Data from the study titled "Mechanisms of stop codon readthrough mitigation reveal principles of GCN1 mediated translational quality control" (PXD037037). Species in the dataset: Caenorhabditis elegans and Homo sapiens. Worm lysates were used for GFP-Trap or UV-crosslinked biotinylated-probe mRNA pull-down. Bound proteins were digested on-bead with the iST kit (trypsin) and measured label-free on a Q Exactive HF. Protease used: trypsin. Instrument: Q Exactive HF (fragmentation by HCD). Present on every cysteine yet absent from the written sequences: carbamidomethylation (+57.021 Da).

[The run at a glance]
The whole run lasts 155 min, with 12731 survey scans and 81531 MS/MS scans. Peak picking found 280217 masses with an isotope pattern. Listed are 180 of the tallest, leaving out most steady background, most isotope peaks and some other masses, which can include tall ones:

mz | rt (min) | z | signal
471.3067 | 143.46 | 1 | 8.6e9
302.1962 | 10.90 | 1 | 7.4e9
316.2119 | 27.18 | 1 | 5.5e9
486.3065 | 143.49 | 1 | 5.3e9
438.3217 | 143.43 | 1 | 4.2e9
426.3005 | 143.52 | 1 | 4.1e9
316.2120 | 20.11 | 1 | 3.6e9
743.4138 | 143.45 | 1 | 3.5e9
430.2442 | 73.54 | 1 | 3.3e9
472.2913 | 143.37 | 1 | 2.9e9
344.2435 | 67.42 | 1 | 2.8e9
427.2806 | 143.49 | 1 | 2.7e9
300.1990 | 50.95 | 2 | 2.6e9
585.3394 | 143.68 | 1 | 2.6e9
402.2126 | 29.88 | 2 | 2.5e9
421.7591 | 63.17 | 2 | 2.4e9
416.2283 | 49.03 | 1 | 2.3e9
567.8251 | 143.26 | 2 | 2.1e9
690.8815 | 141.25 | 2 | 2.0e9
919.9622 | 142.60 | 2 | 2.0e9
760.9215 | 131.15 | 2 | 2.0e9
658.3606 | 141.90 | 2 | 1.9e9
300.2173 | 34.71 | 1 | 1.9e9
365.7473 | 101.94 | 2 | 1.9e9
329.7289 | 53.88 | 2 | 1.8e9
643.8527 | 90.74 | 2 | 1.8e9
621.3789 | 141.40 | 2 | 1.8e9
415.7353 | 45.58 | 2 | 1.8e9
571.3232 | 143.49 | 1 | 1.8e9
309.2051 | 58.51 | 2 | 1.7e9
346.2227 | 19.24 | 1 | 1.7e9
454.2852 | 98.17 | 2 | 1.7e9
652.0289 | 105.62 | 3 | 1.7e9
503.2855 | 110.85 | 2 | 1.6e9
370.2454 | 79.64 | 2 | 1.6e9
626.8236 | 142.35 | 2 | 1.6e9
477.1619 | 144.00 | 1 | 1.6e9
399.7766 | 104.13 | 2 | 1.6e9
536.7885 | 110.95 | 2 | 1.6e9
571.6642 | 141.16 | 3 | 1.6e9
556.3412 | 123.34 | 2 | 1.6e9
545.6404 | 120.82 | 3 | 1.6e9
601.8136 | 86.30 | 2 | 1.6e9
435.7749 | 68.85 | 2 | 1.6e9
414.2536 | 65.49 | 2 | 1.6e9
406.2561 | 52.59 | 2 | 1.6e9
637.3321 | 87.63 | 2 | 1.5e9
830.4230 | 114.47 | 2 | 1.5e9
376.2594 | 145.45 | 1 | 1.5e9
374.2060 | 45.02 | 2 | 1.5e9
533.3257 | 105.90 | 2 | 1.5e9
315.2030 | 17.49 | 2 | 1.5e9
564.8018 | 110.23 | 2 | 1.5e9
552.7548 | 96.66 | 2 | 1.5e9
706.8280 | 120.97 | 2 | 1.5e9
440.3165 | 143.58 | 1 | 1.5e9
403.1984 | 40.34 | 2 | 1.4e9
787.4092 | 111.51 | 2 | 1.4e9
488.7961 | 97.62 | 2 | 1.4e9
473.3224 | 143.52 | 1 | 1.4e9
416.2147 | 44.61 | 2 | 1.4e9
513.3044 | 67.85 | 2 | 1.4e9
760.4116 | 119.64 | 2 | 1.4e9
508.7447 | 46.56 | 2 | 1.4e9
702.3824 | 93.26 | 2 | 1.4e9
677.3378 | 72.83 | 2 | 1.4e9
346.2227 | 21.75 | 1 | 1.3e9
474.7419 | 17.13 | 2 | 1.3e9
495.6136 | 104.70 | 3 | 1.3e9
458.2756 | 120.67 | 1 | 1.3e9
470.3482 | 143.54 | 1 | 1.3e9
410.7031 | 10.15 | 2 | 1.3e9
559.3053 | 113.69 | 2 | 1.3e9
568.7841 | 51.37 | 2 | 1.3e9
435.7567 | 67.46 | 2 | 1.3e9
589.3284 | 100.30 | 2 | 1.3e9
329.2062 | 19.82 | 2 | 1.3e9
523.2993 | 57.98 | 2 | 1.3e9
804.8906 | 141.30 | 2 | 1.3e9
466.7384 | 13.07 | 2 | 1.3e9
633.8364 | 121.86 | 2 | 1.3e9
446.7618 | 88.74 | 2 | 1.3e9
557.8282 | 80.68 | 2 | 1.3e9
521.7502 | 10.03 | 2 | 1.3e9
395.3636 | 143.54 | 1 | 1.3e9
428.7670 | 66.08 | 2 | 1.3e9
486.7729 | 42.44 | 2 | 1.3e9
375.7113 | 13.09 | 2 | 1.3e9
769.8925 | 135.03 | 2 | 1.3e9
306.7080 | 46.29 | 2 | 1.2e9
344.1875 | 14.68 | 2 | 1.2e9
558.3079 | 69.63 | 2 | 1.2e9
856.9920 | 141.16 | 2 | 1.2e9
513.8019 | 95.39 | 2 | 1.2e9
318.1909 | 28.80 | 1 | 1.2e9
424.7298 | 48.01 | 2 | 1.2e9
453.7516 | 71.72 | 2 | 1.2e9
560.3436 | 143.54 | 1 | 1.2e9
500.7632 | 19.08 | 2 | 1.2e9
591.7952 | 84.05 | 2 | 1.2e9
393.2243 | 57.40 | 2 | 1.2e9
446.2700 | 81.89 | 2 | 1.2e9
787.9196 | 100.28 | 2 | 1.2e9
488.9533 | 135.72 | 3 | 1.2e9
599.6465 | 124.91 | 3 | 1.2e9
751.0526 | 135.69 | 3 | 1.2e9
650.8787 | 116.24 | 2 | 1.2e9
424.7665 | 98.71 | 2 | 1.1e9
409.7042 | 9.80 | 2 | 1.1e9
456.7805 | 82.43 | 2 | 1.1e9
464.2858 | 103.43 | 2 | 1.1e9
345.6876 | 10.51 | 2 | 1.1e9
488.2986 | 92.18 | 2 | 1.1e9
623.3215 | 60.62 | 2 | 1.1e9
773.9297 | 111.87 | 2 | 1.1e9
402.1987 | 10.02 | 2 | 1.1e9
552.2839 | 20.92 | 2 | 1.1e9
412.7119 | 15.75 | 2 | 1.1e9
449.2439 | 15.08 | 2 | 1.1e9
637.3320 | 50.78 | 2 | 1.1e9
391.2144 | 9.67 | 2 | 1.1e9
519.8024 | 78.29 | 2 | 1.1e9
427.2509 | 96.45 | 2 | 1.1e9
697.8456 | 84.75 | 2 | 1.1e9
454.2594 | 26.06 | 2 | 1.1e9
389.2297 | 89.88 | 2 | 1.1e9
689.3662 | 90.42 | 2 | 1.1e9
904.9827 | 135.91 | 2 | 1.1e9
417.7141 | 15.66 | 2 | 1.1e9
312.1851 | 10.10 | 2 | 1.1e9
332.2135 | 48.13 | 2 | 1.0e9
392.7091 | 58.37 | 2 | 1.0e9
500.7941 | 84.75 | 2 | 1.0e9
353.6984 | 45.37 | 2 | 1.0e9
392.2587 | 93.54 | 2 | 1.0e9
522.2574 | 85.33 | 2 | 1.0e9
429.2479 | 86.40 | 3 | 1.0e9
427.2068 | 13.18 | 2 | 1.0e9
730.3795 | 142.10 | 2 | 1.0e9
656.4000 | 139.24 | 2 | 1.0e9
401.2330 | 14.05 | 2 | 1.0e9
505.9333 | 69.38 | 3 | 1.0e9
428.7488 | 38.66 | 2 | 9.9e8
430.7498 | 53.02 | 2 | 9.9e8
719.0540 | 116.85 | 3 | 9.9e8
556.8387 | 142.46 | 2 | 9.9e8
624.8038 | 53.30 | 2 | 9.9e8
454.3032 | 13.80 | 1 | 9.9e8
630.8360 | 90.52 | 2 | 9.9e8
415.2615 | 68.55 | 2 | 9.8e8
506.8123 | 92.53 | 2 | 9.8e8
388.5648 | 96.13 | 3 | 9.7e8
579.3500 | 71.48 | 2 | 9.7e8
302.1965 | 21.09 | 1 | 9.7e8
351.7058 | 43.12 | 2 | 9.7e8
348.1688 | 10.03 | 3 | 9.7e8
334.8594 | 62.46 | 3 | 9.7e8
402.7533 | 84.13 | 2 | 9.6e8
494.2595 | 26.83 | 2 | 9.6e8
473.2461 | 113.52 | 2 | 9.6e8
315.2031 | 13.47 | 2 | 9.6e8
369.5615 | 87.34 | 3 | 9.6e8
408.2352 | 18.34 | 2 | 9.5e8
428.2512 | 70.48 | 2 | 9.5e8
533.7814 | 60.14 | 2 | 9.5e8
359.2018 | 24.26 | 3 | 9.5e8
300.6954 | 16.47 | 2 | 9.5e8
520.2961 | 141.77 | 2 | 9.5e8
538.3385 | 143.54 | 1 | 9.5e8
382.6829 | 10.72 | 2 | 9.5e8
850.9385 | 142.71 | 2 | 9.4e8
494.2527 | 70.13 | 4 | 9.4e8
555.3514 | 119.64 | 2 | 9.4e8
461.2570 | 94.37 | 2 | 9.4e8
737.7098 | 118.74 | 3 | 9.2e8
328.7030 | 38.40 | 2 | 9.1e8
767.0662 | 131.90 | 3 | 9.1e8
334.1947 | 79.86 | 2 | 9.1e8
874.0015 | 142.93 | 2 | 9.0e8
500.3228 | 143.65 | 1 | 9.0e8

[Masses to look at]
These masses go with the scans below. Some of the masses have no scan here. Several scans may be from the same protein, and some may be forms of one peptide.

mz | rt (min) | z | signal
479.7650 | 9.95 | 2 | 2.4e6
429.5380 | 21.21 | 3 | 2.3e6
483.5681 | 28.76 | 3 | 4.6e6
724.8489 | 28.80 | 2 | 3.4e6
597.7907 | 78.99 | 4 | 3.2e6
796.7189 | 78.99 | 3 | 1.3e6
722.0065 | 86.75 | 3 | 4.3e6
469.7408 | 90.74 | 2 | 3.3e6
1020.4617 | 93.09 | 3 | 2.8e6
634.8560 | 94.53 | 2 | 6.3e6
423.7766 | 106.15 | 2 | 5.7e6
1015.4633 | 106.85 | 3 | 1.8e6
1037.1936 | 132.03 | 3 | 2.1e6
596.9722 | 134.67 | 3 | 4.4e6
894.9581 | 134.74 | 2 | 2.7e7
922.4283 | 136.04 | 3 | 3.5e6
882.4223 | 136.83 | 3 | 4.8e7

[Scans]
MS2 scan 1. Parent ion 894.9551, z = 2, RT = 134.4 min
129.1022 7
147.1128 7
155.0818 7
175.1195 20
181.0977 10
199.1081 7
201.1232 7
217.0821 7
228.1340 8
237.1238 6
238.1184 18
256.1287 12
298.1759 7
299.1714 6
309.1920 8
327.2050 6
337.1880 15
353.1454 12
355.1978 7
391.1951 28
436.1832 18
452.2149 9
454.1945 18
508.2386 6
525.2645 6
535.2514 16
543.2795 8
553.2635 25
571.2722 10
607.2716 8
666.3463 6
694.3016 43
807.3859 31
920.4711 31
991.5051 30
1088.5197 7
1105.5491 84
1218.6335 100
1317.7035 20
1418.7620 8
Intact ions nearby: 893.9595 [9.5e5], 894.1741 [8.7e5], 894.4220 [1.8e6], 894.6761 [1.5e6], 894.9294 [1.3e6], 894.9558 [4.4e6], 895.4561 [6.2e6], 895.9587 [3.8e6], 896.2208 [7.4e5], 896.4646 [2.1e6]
Rank 1: TDGPTVINALISTDSER
Conf.: almost certain, 99%
Alternative assignments: none in contention
Protein: 2-hydroxyacyl-CoA lyase (hacl-1, Q17474)
Ion assignments: {"y11": 1218.63, "y10": 1105.55, "y6": 694.30, "y8": 920.47, "y7": 807.39, "y9": 991.51, "y3": 391.20, "b6-H2O": 553.26, "y1": 175.12, "y12": 1317.70, "internal-GPT-H2O": 238.12, "b5-H2O": 454.19, "b4-H2O": 353.15, "internal-GPT": 256.13, "internal-PT-H2O": 181.10, "b6": 571.27, "y5": 607.27, "internal-IN": 228.13, "a6": 543.28, "y13": 1418.76, "internal-TV": 201.12, "internal-GPTV": 355.20, "y10-NH3": 1088.52, "internal-GP": 155.08, "b2": 217.08, "internal-PT": 199.11, "internal-PTV": 298.18, "internal-INA": 299.17, "internal-VIN": 327.21, "b7-H2O": 666.35}

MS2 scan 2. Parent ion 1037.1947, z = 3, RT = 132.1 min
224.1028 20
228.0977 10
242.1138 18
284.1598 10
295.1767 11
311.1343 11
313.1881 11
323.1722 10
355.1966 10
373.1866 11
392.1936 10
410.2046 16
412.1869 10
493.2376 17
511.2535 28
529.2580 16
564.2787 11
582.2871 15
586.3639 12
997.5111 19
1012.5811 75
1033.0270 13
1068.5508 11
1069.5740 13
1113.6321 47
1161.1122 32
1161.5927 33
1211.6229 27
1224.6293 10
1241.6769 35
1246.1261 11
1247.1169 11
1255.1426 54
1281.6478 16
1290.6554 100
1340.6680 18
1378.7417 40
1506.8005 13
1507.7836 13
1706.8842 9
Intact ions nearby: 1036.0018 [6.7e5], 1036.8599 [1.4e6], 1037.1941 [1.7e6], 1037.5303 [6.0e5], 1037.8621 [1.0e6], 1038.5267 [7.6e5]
Rank 1: TSGPSVASTGQAASAESLQHQTPSLENLLAR picked at isotope +1
Conf.: highly likely, 90%
Alternative assignments: none in contention
Protein: E3 ubiquitin-protein ligase hecd-1 (hecd-1, V6CLA2)
Ion assignments: {"y25²⁺": 1290.66, "y9": 1012.58, "y24²⁺": 1255.14, "y10": 1113.63, "y12": 1378.74, "y11": 1241.68, "y22²⁺": 1161.11, "b6-H2O": 511.25, "y23²⁺": 1211.62, "internal-SGP-H2O": 224.10, "y18²⁺": 997.51, "internal-SGP": 242.11, "y25-H2O²⁺": 1281.65, "b6": 529.26, "b7-H2O": 582.29, "y19²⁺": 1033.03, "y13": 1506.80, "y5": 586.36, "y24-H2O²⁺": 1246.13, "y20²⁺": 1068.55, "internal-PSV": 284.16, "b5-H2O": 412.19, "internal-PSVA": 355.20, "b3-H2O": 228.10}

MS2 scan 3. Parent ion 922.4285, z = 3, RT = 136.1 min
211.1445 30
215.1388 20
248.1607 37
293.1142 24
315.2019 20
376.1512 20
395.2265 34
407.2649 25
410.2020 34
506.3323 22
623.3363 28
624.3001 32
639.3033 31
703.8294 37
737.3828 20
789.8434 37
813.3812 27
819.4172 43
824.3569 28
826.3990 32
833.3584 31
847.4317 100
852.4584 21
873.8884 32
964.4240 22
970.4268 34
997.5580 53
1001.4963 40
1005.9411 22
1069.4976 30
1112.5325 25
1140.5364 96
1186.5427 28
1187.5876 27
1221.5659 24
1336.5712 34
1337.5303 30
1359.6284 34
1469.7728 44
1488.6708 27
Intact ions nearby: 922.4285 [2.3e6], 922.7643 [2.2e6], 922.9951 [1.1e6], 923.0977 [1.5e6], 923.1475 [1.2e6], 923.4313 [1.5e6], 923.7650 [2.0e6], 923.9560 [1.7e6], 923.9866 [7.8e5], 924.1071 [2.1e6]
Rank 1: [Acetyl]-MDPIREGEVAHEGDSVYTLNDFTK
Conf.: almost certain, 99%
Alternative assignments: none in contention
Protein: Cyclin-dependent kinase 1 (cdk-1, P34556)
Ion assignments: {"b10": 1140.54, "y8": 1001.50, "y2": 248.16, "b14²⁺": 789.84, "b12²⁺": 703.83, "b8": 970.43, "y12": 1359.63, "y3": 395.23, "y22³⁺": 826.40, "y5": 624.30, "b16-H2O²⁺": 873.89, "b11²⁺": 639.30, "b15²⁺": 833.36, "internal-PI": 211.14, "b9": 1069.50, "b7-NH3": 824.36, "y10": 1187.59, "y14²⁺": 813.38, "y13": 1488.67, "a10": 1112.53, "b18-H2O²⁺": 1005.94, "b17²⁺": 964.42, "y6": 737.38, "internal-TL": 215.14}

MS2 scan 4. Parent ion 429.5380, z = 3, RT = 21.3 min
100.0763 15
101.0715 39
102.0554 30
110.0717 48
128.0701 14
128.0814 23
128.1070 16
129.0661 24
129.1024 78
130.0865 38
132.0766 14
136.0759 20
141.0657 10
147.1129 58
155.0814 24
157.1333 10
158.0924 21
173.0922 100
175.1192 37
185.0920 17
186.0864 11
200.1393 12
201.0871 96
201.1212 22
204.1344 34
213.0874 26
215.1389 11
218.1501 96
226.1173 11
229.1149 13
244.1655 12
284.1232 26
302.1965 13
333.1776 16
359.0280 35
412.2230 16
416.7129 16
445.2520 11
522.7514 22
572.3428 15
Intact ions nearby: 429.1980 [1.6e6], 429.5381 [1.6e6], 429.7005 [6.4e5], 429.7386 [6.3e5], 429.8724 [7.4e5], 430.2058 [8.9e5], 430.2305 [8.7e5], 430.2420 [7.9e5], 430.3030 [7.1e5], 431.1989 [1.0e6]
Rank 1: GANPDLRDEDGK
Conf.: highly likely, 90%
Alternative assignments: none in contention
Protein: E3 ubiquitin-protein ligase hecd-1 (hecd-1, V6CLA2) (or a close relative)
Ion assignments: {"y1-H2O": 129.10, "y1": 147.11, "a2": 101.07, "y1-NH3": 130.09, "y2": 204.13, "imm E": 102.06, "b2": 129.07, "y9²⁺": 522.75, "y7²⁺": 416.71}

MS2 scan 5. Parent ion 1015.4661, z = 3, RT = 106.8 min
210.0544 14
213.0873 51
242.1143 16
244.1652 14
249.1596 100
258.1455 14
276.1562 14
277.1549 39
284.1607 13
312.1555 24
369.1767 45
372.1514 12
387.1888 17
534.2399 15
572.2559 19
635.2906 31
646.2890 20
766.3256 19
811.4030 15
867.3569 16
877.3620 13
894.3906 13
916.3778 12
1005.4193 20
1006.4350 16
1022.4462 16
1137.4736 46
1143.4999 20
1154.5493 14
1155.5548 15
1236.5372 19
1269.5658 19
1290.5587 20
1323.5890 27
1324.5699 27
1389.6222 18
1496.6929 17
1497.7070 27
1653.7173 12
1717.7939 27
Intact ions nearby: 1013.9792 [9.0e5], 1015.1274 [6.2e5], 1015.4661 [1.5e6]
Rank 1: YLADNDSHVQFVTGTASVDQQMTEEEK picked at isotope +2
Conf.: almost certain, 99%
Alternative assignments: none in contention
Protein: E3 ubiquitin-protein ligase hecd-1 (hecd-1, V6CLA2)
Ion assignments: {"a2": 249.16, "y9": 1137.47, "b2": 277.15, "y5": 635.29, "y11": 1323.59, "b11": 1290.56, "b10": 1143.50, "y8-NH3": 1005.42, "b10²⁺": 572.26, "y6": 766.33, "y10": 1236.54, "b12": 1389.62, "y3-H2O": 387.19, "y8": 1022.45, "y4": 534.24, "y2-H2O": 258.15, "y2": 276.16, "y7-NH3": 877.36, "y7": 894.39, "y15": 1653.72, "internal-DQQ": 372.15, "b8": 916.38}

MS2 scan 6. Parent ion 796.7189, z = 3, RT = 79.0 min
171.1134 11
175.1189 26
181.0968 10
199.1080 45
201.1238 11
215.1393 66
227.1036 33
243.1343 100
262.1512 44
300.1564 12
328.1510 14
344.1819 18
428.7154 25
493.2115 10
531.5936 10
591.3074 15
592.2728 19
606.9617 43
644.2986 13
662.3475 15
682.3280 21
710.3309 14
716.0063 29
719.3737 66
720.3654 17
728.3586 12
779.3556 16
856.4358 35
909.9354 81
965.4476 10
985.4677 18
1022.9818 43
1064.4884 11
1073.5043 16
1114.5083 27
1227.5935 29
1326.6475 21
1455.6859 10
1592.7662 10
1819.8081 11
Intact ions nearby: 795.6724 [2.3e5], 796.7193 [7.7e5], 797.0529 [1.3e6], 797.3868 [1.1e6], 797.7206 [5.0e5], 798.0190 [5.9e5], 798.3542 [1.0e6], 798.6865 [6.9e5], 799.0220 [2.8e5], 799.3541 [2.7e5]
Rank 1: IETPEPEHEVIEEHGASLESR
Conf.: almost certain, 99%
Alternative assignments: none in contention
Protein: RRM domain-containing protein (rbd-1, Q9XU67)
Ion assignments: {"b2": 243.13, "y16²⁺": 909.94, "a2": 215.14, "y7": 719.37, "internal-TP": 199.11, "y2": 262.15, "y18²⁺": 1022.98, "y8": 856.44, "internal-PE": 227.10, "y11": 1227.59, "y19³⁺": 716.01, "y10": 1114.51, "y1": 175.12, "y8²⁺": 428.72, "y18³⁺": 682.33, "internal-PEHEV": 592.27, "b3": 344.18, "y9": 985.47, "y19²⁺": 1073.50, "y6": 662.35, "y5": 591.31, "internal-ETP": 328.15, "y13²⁺": 728.36, "internal-SL": 201.12, "y19-H2O²⁺": 1064.49, "internal-TP-CO": 171.11, "y17-H2O²⁺": 965.45, "internal-TP-H2O": 181.10, "y14": 1592.77}

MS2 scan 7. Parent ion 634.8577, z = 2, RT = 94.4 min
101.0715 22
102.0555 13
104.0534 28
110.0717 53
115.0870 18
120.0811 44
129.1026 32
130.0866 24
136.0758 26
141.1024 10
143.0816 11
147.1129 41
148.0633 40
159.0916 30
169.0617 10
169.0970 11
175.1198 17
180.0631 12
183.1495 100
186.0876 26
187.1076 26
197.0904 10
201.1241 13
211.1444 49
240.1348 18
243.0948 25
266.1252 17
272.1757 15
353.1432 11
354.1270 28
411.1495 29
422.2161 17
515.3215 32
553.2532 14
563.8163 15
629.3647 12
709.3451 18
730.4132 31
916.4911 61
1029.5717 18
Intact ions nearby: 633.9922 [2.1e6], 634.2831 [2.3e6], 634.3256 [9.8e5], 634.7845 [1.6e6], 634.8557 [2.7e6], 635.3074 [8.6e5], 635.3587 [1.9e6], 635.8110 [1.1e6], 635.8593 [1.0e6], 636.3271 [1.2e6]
Rank 1: AAPLWTNPATVK
Conf.: almost certain, 99%
Alternative assignments: none in contention
Protein: E3 ubiquitin-protein ligase hecd-1 (hecd-1, V6CLA2)
Ion assignments: {"y8": 916.49, "y1": 147.11, "y1-H2O": 129.10, "y5": 515.32, "y7": 730.41, "imm W": 159.09, "y1-NH3": 130.09, "y9": 1029.57, "b3": 240.13, "a2": 115.09, "y10²⁺": 563.82, "y6": 629.36, "b2": 143.08}

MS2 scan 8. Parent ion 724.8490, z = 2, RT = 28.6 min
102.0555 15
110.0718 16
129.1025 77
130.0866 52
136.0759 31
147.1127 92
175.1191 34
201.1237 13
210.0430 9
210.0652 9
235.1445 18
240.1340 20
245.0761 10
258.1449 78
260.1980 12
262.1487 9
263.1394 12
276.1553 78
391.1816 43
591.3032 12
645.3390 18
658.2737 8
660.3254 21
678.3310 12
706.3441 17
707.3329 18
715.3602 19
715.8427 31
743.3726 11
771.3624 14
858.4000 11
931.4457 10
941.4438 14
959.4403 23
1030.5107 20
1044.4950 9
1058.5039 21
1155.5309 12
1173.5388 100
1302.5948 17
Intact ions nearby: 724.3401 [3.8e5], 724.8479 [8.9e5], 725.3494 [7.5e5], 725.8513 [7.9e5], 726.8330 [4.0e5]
Rank 1: EERENLSTVDEK
Conf.: almost certain, 99%
Alternative assignments: none in contention
Protein: Proteoglycan 4 (CELE_ZC449.5, Q23330)
Ion assignments: {"b10": 1173.54, "y1": 147.11, "y2-H2O": 258.14, "y2": 276.16, "y1-H2O": 129.10, "y1-NH3": 130.09, "y3": 391.18, "prec-H2O²⁺": 715.84, "b8": 959.44, "y11²⁺": 660.33, "b9": 1058.50, "a9": 1030.51, "a1": 102.06, "b6": 771.36, "internal-LS": 201.12, "y5": 591.30, "b10-H2O": 1155.53, "y6": 678.33, "a6": 743.37, "b7": 858.40, "internal-DE": 245.08, "a8": 931.45, "b5": 658.27}

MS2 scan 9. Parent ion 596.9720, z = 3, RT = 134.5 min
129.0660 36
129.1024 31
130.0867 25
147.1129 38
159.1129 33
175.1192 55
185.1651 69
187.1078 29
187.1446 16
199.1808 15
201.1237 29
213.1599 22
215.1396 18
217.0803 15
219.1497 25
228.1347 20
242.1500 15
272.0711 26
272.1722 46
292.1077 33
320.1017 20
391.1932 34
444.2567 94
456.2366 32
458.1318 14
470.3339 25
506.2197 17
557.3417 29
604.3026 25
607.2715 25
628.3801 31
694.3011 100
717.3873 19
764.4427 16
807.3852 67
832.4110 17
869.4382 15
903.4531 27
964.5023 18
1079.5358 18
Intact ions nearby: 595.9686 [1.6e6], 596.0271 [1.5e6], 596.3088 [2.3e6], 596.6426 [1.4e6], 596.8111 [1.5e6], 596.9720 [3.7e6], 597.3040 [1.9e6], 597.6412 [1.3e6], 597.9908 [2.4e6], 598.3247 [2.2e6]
The same neutral mass as scan 1, in a different charge state and at about the same time. Shared peaks include that scan's b2, y1, y3, y5, y6 and y7.
Rank 1: TDGPTVINALISTDSER
Conf.: almost certain, 99%
Alternative assignments: none in contention
Protein: 2-hydroxyacyl-CoA lyase (hacl-1, Q17474)
Ion assignments: {"y6": 694.30, "y7": 807.39, "y1": 175.12, "y3": 391.19, "y5": 607.27, "b10-H2O": 964.50, "y4": 506.22, "b9": 869.44, "b2": 217.08}

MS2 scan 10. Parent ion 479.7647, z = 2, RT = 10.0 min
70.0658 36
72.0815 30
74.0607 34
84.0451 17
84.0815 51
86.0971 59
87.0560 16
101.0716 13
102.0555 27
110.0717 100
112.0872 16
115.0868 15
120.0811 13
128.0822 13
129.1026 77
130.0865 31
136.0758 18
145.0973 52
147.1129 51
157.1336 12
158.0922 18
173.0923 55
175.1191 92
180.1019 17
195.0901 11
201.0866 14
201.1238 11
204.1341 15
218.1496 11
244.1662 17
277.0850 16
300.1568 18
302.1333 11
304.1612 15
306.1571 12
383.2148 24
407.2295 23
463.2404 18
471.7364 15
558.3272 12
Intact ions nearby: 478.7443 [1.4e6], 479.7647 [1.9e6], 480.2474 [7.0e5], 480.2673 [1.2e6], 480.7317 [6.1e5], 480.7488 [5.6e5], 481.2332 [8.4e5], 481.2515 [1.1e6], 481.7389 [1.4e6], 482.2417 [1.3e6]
Rank 1: TAEVADKPK
Conf.: almost certain, 99%
Alternative assignments: none in contention
Protein: RRM domain-containing protein (rbd-1, Q9XU67)
Ion assignments: {"y1-H2O": 129.10, "b2": 173.09, "a2": 145.10, "imm K-NH3": 84.08, "y1": 147.11, "imm P": 70.07, "a1": 74.06, "y1-NH3": 130.09, "imm V": 72.08, "imm E": 102.06, "internal-AEV": 300.16, "y2": 244.17, "imm E-H2O": 84.05, "y5": 558.33, "b3": 302.13}

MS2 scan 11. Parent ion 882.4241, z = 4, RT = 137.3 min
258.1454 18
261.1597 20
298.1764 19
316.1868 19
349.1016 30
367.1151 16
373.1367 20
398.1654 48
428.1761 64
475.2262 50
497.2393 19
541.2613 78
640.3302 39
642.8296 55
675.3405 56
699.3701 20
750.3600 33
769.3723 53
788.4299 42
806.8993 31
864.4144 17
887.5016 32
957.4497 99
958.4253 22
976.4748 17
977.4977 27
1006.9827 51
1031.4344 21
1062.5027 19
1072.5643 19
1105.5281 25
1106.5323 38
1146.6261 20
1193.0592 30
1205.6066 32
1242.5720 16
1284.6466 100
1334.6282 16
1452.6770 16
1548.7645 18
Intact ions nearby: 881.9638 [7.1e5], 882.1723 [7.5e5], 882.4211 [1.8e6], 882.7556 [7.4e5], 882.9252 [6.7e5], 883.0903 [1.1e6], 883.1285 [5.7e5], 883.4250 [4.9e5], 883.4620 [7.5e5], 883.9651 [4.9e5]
Rank 1: TDAGQGASDIDPMSVDSSVGFDQVGGLGHHIQSLK picked at isotope +1
Conf.: less likely, 35%
Alternative assignments: something else - more likely than not, 65%
Protein: Tat-binding homolog 7 (lex-1, P54816), if the peptide is right
Ion assignments: {"b11": 1031.43, "y11": 1146.63}

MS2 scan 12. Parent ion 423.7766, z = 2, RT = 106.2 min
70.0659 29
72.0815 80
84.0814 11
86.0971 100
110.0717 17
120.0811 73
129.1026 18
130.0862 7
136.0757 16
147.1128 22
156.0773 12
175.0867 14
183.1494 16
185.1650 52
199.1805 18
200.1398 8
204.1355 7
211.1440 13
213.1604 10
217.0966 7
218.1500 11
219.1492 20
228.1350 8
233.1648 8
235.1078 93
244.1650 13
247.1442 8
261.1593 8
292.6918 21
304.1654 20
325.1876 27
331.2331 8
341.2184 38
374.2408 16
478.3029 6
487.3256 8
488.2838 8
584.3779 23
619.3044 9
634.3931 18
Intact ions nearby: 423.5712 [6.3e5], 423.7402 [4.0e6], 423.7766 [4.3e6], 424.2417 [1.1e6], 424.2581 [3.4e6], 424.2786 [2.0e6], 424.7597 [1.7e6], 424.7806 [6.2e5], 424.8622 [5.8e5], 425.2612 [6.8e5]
Rank 1: VLGVFLAK
Conf.: almost certain, 99%
Alternative assignments: none in contention
Protein: E3 ubiquitin-protein ligase hecd-1 (hecd-1, V6CLA2)
Ion assignments: {"imm L/I": 86.10, "imm V": 72.08, "imm F": 120.08, "a2": 185.17, "y1": 147.11, "internal-GVF": 304.17, "internal-VF-CO": 219.15, "y1-H2O": 129.10, "y6": 634.39, "y7²⁺": 374.24, "imm K-NH3": 84.08, "y2": 218.15, "b2": 213.16, "y3": 331.23, "internal-VF": 247.14, "internal-FL-CO": 233.16, "y2-H2O": 200.14, "internal-FL": 261.16, "y1-NH3": 130.09, "y4": 478.30}

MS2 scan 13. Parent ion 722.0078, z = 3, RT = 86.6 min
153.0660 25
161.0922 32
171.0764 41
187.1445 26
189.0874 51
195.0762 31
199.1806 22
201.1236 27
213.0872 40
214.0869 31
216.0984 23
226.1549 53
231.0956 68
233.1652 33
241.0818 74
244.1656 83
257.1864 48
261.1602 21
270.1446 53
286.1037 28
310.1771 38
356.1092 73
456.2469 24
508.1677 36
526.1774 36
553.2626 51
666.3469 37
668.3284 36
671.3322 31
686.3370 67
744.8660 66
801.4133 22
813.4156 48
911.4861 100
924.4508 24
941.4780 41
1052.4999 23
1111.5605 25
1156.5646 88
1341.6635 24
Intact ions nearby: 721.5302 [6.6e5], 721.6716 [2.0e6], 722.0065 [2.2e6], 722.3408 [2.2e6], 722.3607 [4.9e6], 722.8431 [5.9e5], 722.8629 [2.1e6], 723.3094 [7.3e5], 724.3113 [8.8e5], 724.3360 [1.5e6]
Rank 1: EEDSTIFTEAEPKPDETPK picked at isotope +1
Conf.: highly likely, 90%
Alternative assignments: none in contention
Protein: DnaJ homolog subfamily C member 21 (dnj-17, O62360)
Ion assignments: {"y8": 911.49, "y2": 244.17, "b2-H2O": 241.08, "b3-H2O": 356.11, "a2": 231.10, "y6": 686.34, "y13²⁺": 744.87, "y2-H2O": 226.15, "internal-ST": 189.09, "internal-ST-H2O": 171.08, "internal-PD": 213.09, "y6-H2O": 668.33, "internal-IF-CO": 233.17, "internal-ST-CO": 161.09, "y12²⁺": 671.33, "y10": 1111.56, "y8²⁺": 456.25, "y12": 1341.66, "y14²⁺": 801.41, "internal-IF": 261.16}

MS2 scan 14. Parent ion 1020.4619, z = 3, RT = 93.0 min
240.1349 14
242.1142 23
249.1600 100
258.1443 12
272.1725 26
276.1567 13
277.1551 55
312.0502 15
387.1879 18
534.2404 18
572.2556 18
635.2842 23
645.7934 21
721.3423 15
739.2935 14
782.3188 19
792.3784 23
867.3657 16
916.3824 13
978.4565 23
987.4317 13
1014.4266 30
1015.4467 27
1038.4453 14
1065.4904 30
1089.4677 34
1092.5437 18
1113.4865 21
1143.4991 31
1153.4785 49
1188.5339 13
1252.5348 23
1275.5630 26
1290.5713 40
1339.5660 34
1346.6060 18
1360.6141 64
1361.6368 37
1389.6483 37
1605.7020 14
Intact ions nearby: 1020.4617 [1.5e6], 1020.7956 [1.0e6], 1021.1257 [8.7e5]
Rank 1: YLADNDSHVQFVTGTASVDQQM[Oxidation]TEEEK picked at isotope +1
Conf.: almost certain, 99%
Alternative assignments: none in contention
Protein: E3 ubiquitin-protein ligase hecd-1 (hecd-1, V6CLA2)
Ion assignments: {"a2": 249.16, "b2": 277.16, "y9": 1153.48, "b11": 1290.57, "b12": 1389.65, "y11": 1339.57, "y9-CH4SO": 1089.47, "b10": 1143.50, "b9": 1015.45, "y11-CH4SO": 1275.56, "y10": 1252.53, "y5": 635.28, "b11²⁺": 645.79, "y6": 782.32, "y3-H2O": 387.19, "y12-CH4SO": 1346.61, "b10²⁺": 572.26, "y4": 534.24, "y8": 1038.45, "y10-CH4SO": 1188.53, "y2": 276.16, "b8": 916.38, "y2-H2O": 258.14}

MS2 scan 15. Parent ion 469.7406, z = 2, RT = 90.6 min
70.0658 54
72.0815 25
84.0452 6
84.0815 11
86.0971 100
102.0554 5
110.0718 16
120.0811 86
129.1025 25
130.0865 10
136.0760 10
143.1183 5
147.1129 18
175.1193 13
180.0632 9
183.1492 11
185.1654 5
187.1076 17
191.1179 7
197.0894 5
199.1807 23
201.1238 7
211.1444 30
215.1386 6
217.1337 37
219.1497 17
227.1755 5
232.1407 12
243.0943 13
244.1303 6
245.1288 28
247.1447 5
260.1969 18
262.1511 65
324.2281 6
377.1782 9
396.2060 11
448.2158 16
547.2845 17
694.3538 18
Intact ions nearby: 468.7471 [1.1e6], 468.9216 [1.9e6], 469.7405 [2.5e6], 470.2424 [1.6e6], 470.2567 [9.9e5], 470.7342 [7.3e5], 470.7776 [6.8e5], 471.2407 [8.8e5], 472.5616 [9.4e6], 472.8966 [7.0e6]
Rank 1: FPFGDLSR
Conf.: more likely than not, 80%
Alternative assignments: something else - less likely, 20%
Protein: Isoform 2 of Son of sevenless homolog 1 (SOS1, Q07889-2, Homo sapiens), if the peptide is right
Ion assignments: {"imm L/I": 86.10, "imm F": 120.08, "y2": 262.15, "imm P": 70.07, "a2": 217.13, "b2": 245.13, "y6": 694.35, "y5": 547.28, "y1": 175.12, "y7²⁺": 396.21, "internal-LS": 201.12}

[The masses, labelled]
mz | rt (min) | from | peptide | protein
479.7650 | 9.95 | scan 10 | TAEVADKPK | rbd-1
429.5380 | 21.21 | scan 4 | GANPDLRDEDGK | hecd-1 (or a close relative)
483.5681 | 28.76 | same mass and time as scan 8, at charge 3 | EERENLSTVDEK | Proteoglycan 4 (Q23330)
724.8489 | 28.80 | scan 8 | EERENLSTVDEK | Proteoglycan 4 (Q23330)
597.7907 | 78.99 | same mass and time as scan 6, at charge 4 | IETPEPEHEVIEEHGASLESR | rbd-1
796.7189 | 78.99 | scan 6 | IETPEPEHEVIEEHGASLESR | rbd-1
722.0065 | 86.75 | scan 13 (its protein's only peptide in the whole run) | EEDSTIFTEAEPKPDETPK picked at isotope +1 | dnj-17 (rests on one peptide)
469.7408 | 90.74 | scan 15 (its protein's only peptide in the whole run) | FPFGDLSR (uncertain) | SOS1, if the peptide is right (rests on one peptide)
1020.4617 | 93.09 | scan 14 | YLADNDSHVQFVTGTASVDQQM[Oxidation]TEEEK picked at isotope +1 | hecd-1
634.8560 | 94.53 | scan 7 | AAPLWTNPATVK | hecd-1
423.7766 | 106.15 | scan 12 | VLGVFLAK | hecd-1
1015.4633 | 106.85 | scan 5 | YLADNDSHVQFVTGTASVDQQMTEEEK picked at isotope +2 | hecd-1
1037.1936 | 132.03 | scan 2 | TSGPSVASTGQAASAESLQHQTPSLENLLAR picked at isotope +1 | hecd-1
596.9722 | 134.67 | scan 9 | TDGPTVINALISTDSER | hacl-1
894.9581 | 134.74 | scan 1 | TDGPTVINALISTDSER | hacl-1
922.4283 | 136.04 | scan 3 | [Acetyl]-MDPIREGEVAHEGDSVYTLNDFTK | cdk-1
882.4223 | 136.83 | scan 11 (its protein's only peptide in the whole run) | TDAGQGASDIDPMSVDSSVGFDQVGGLGHHIQSLK picked at isotope +1 (only a guess) | lex-1, if the peptide is right (rests on one peptide)

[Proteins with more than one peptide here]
- Scans 2, 4, 5, 7, 12 and 14: 5 peptides of E3 ubiquitin-protein ligase hecd-1 (hecd-1, V6CLA2). These scans cover residues 429-440, 792-818, 1214-1225, 1610-1640 and 2340-2347 of its 2648 residues. 1 of the peptides could also come from a close relative.
- Scans 6 and 10: 2 peptides of RRM domain-containing protein (rbd-1, Q9XU67). These scans cover residues 244-264 and 570-578 of its 872 residues.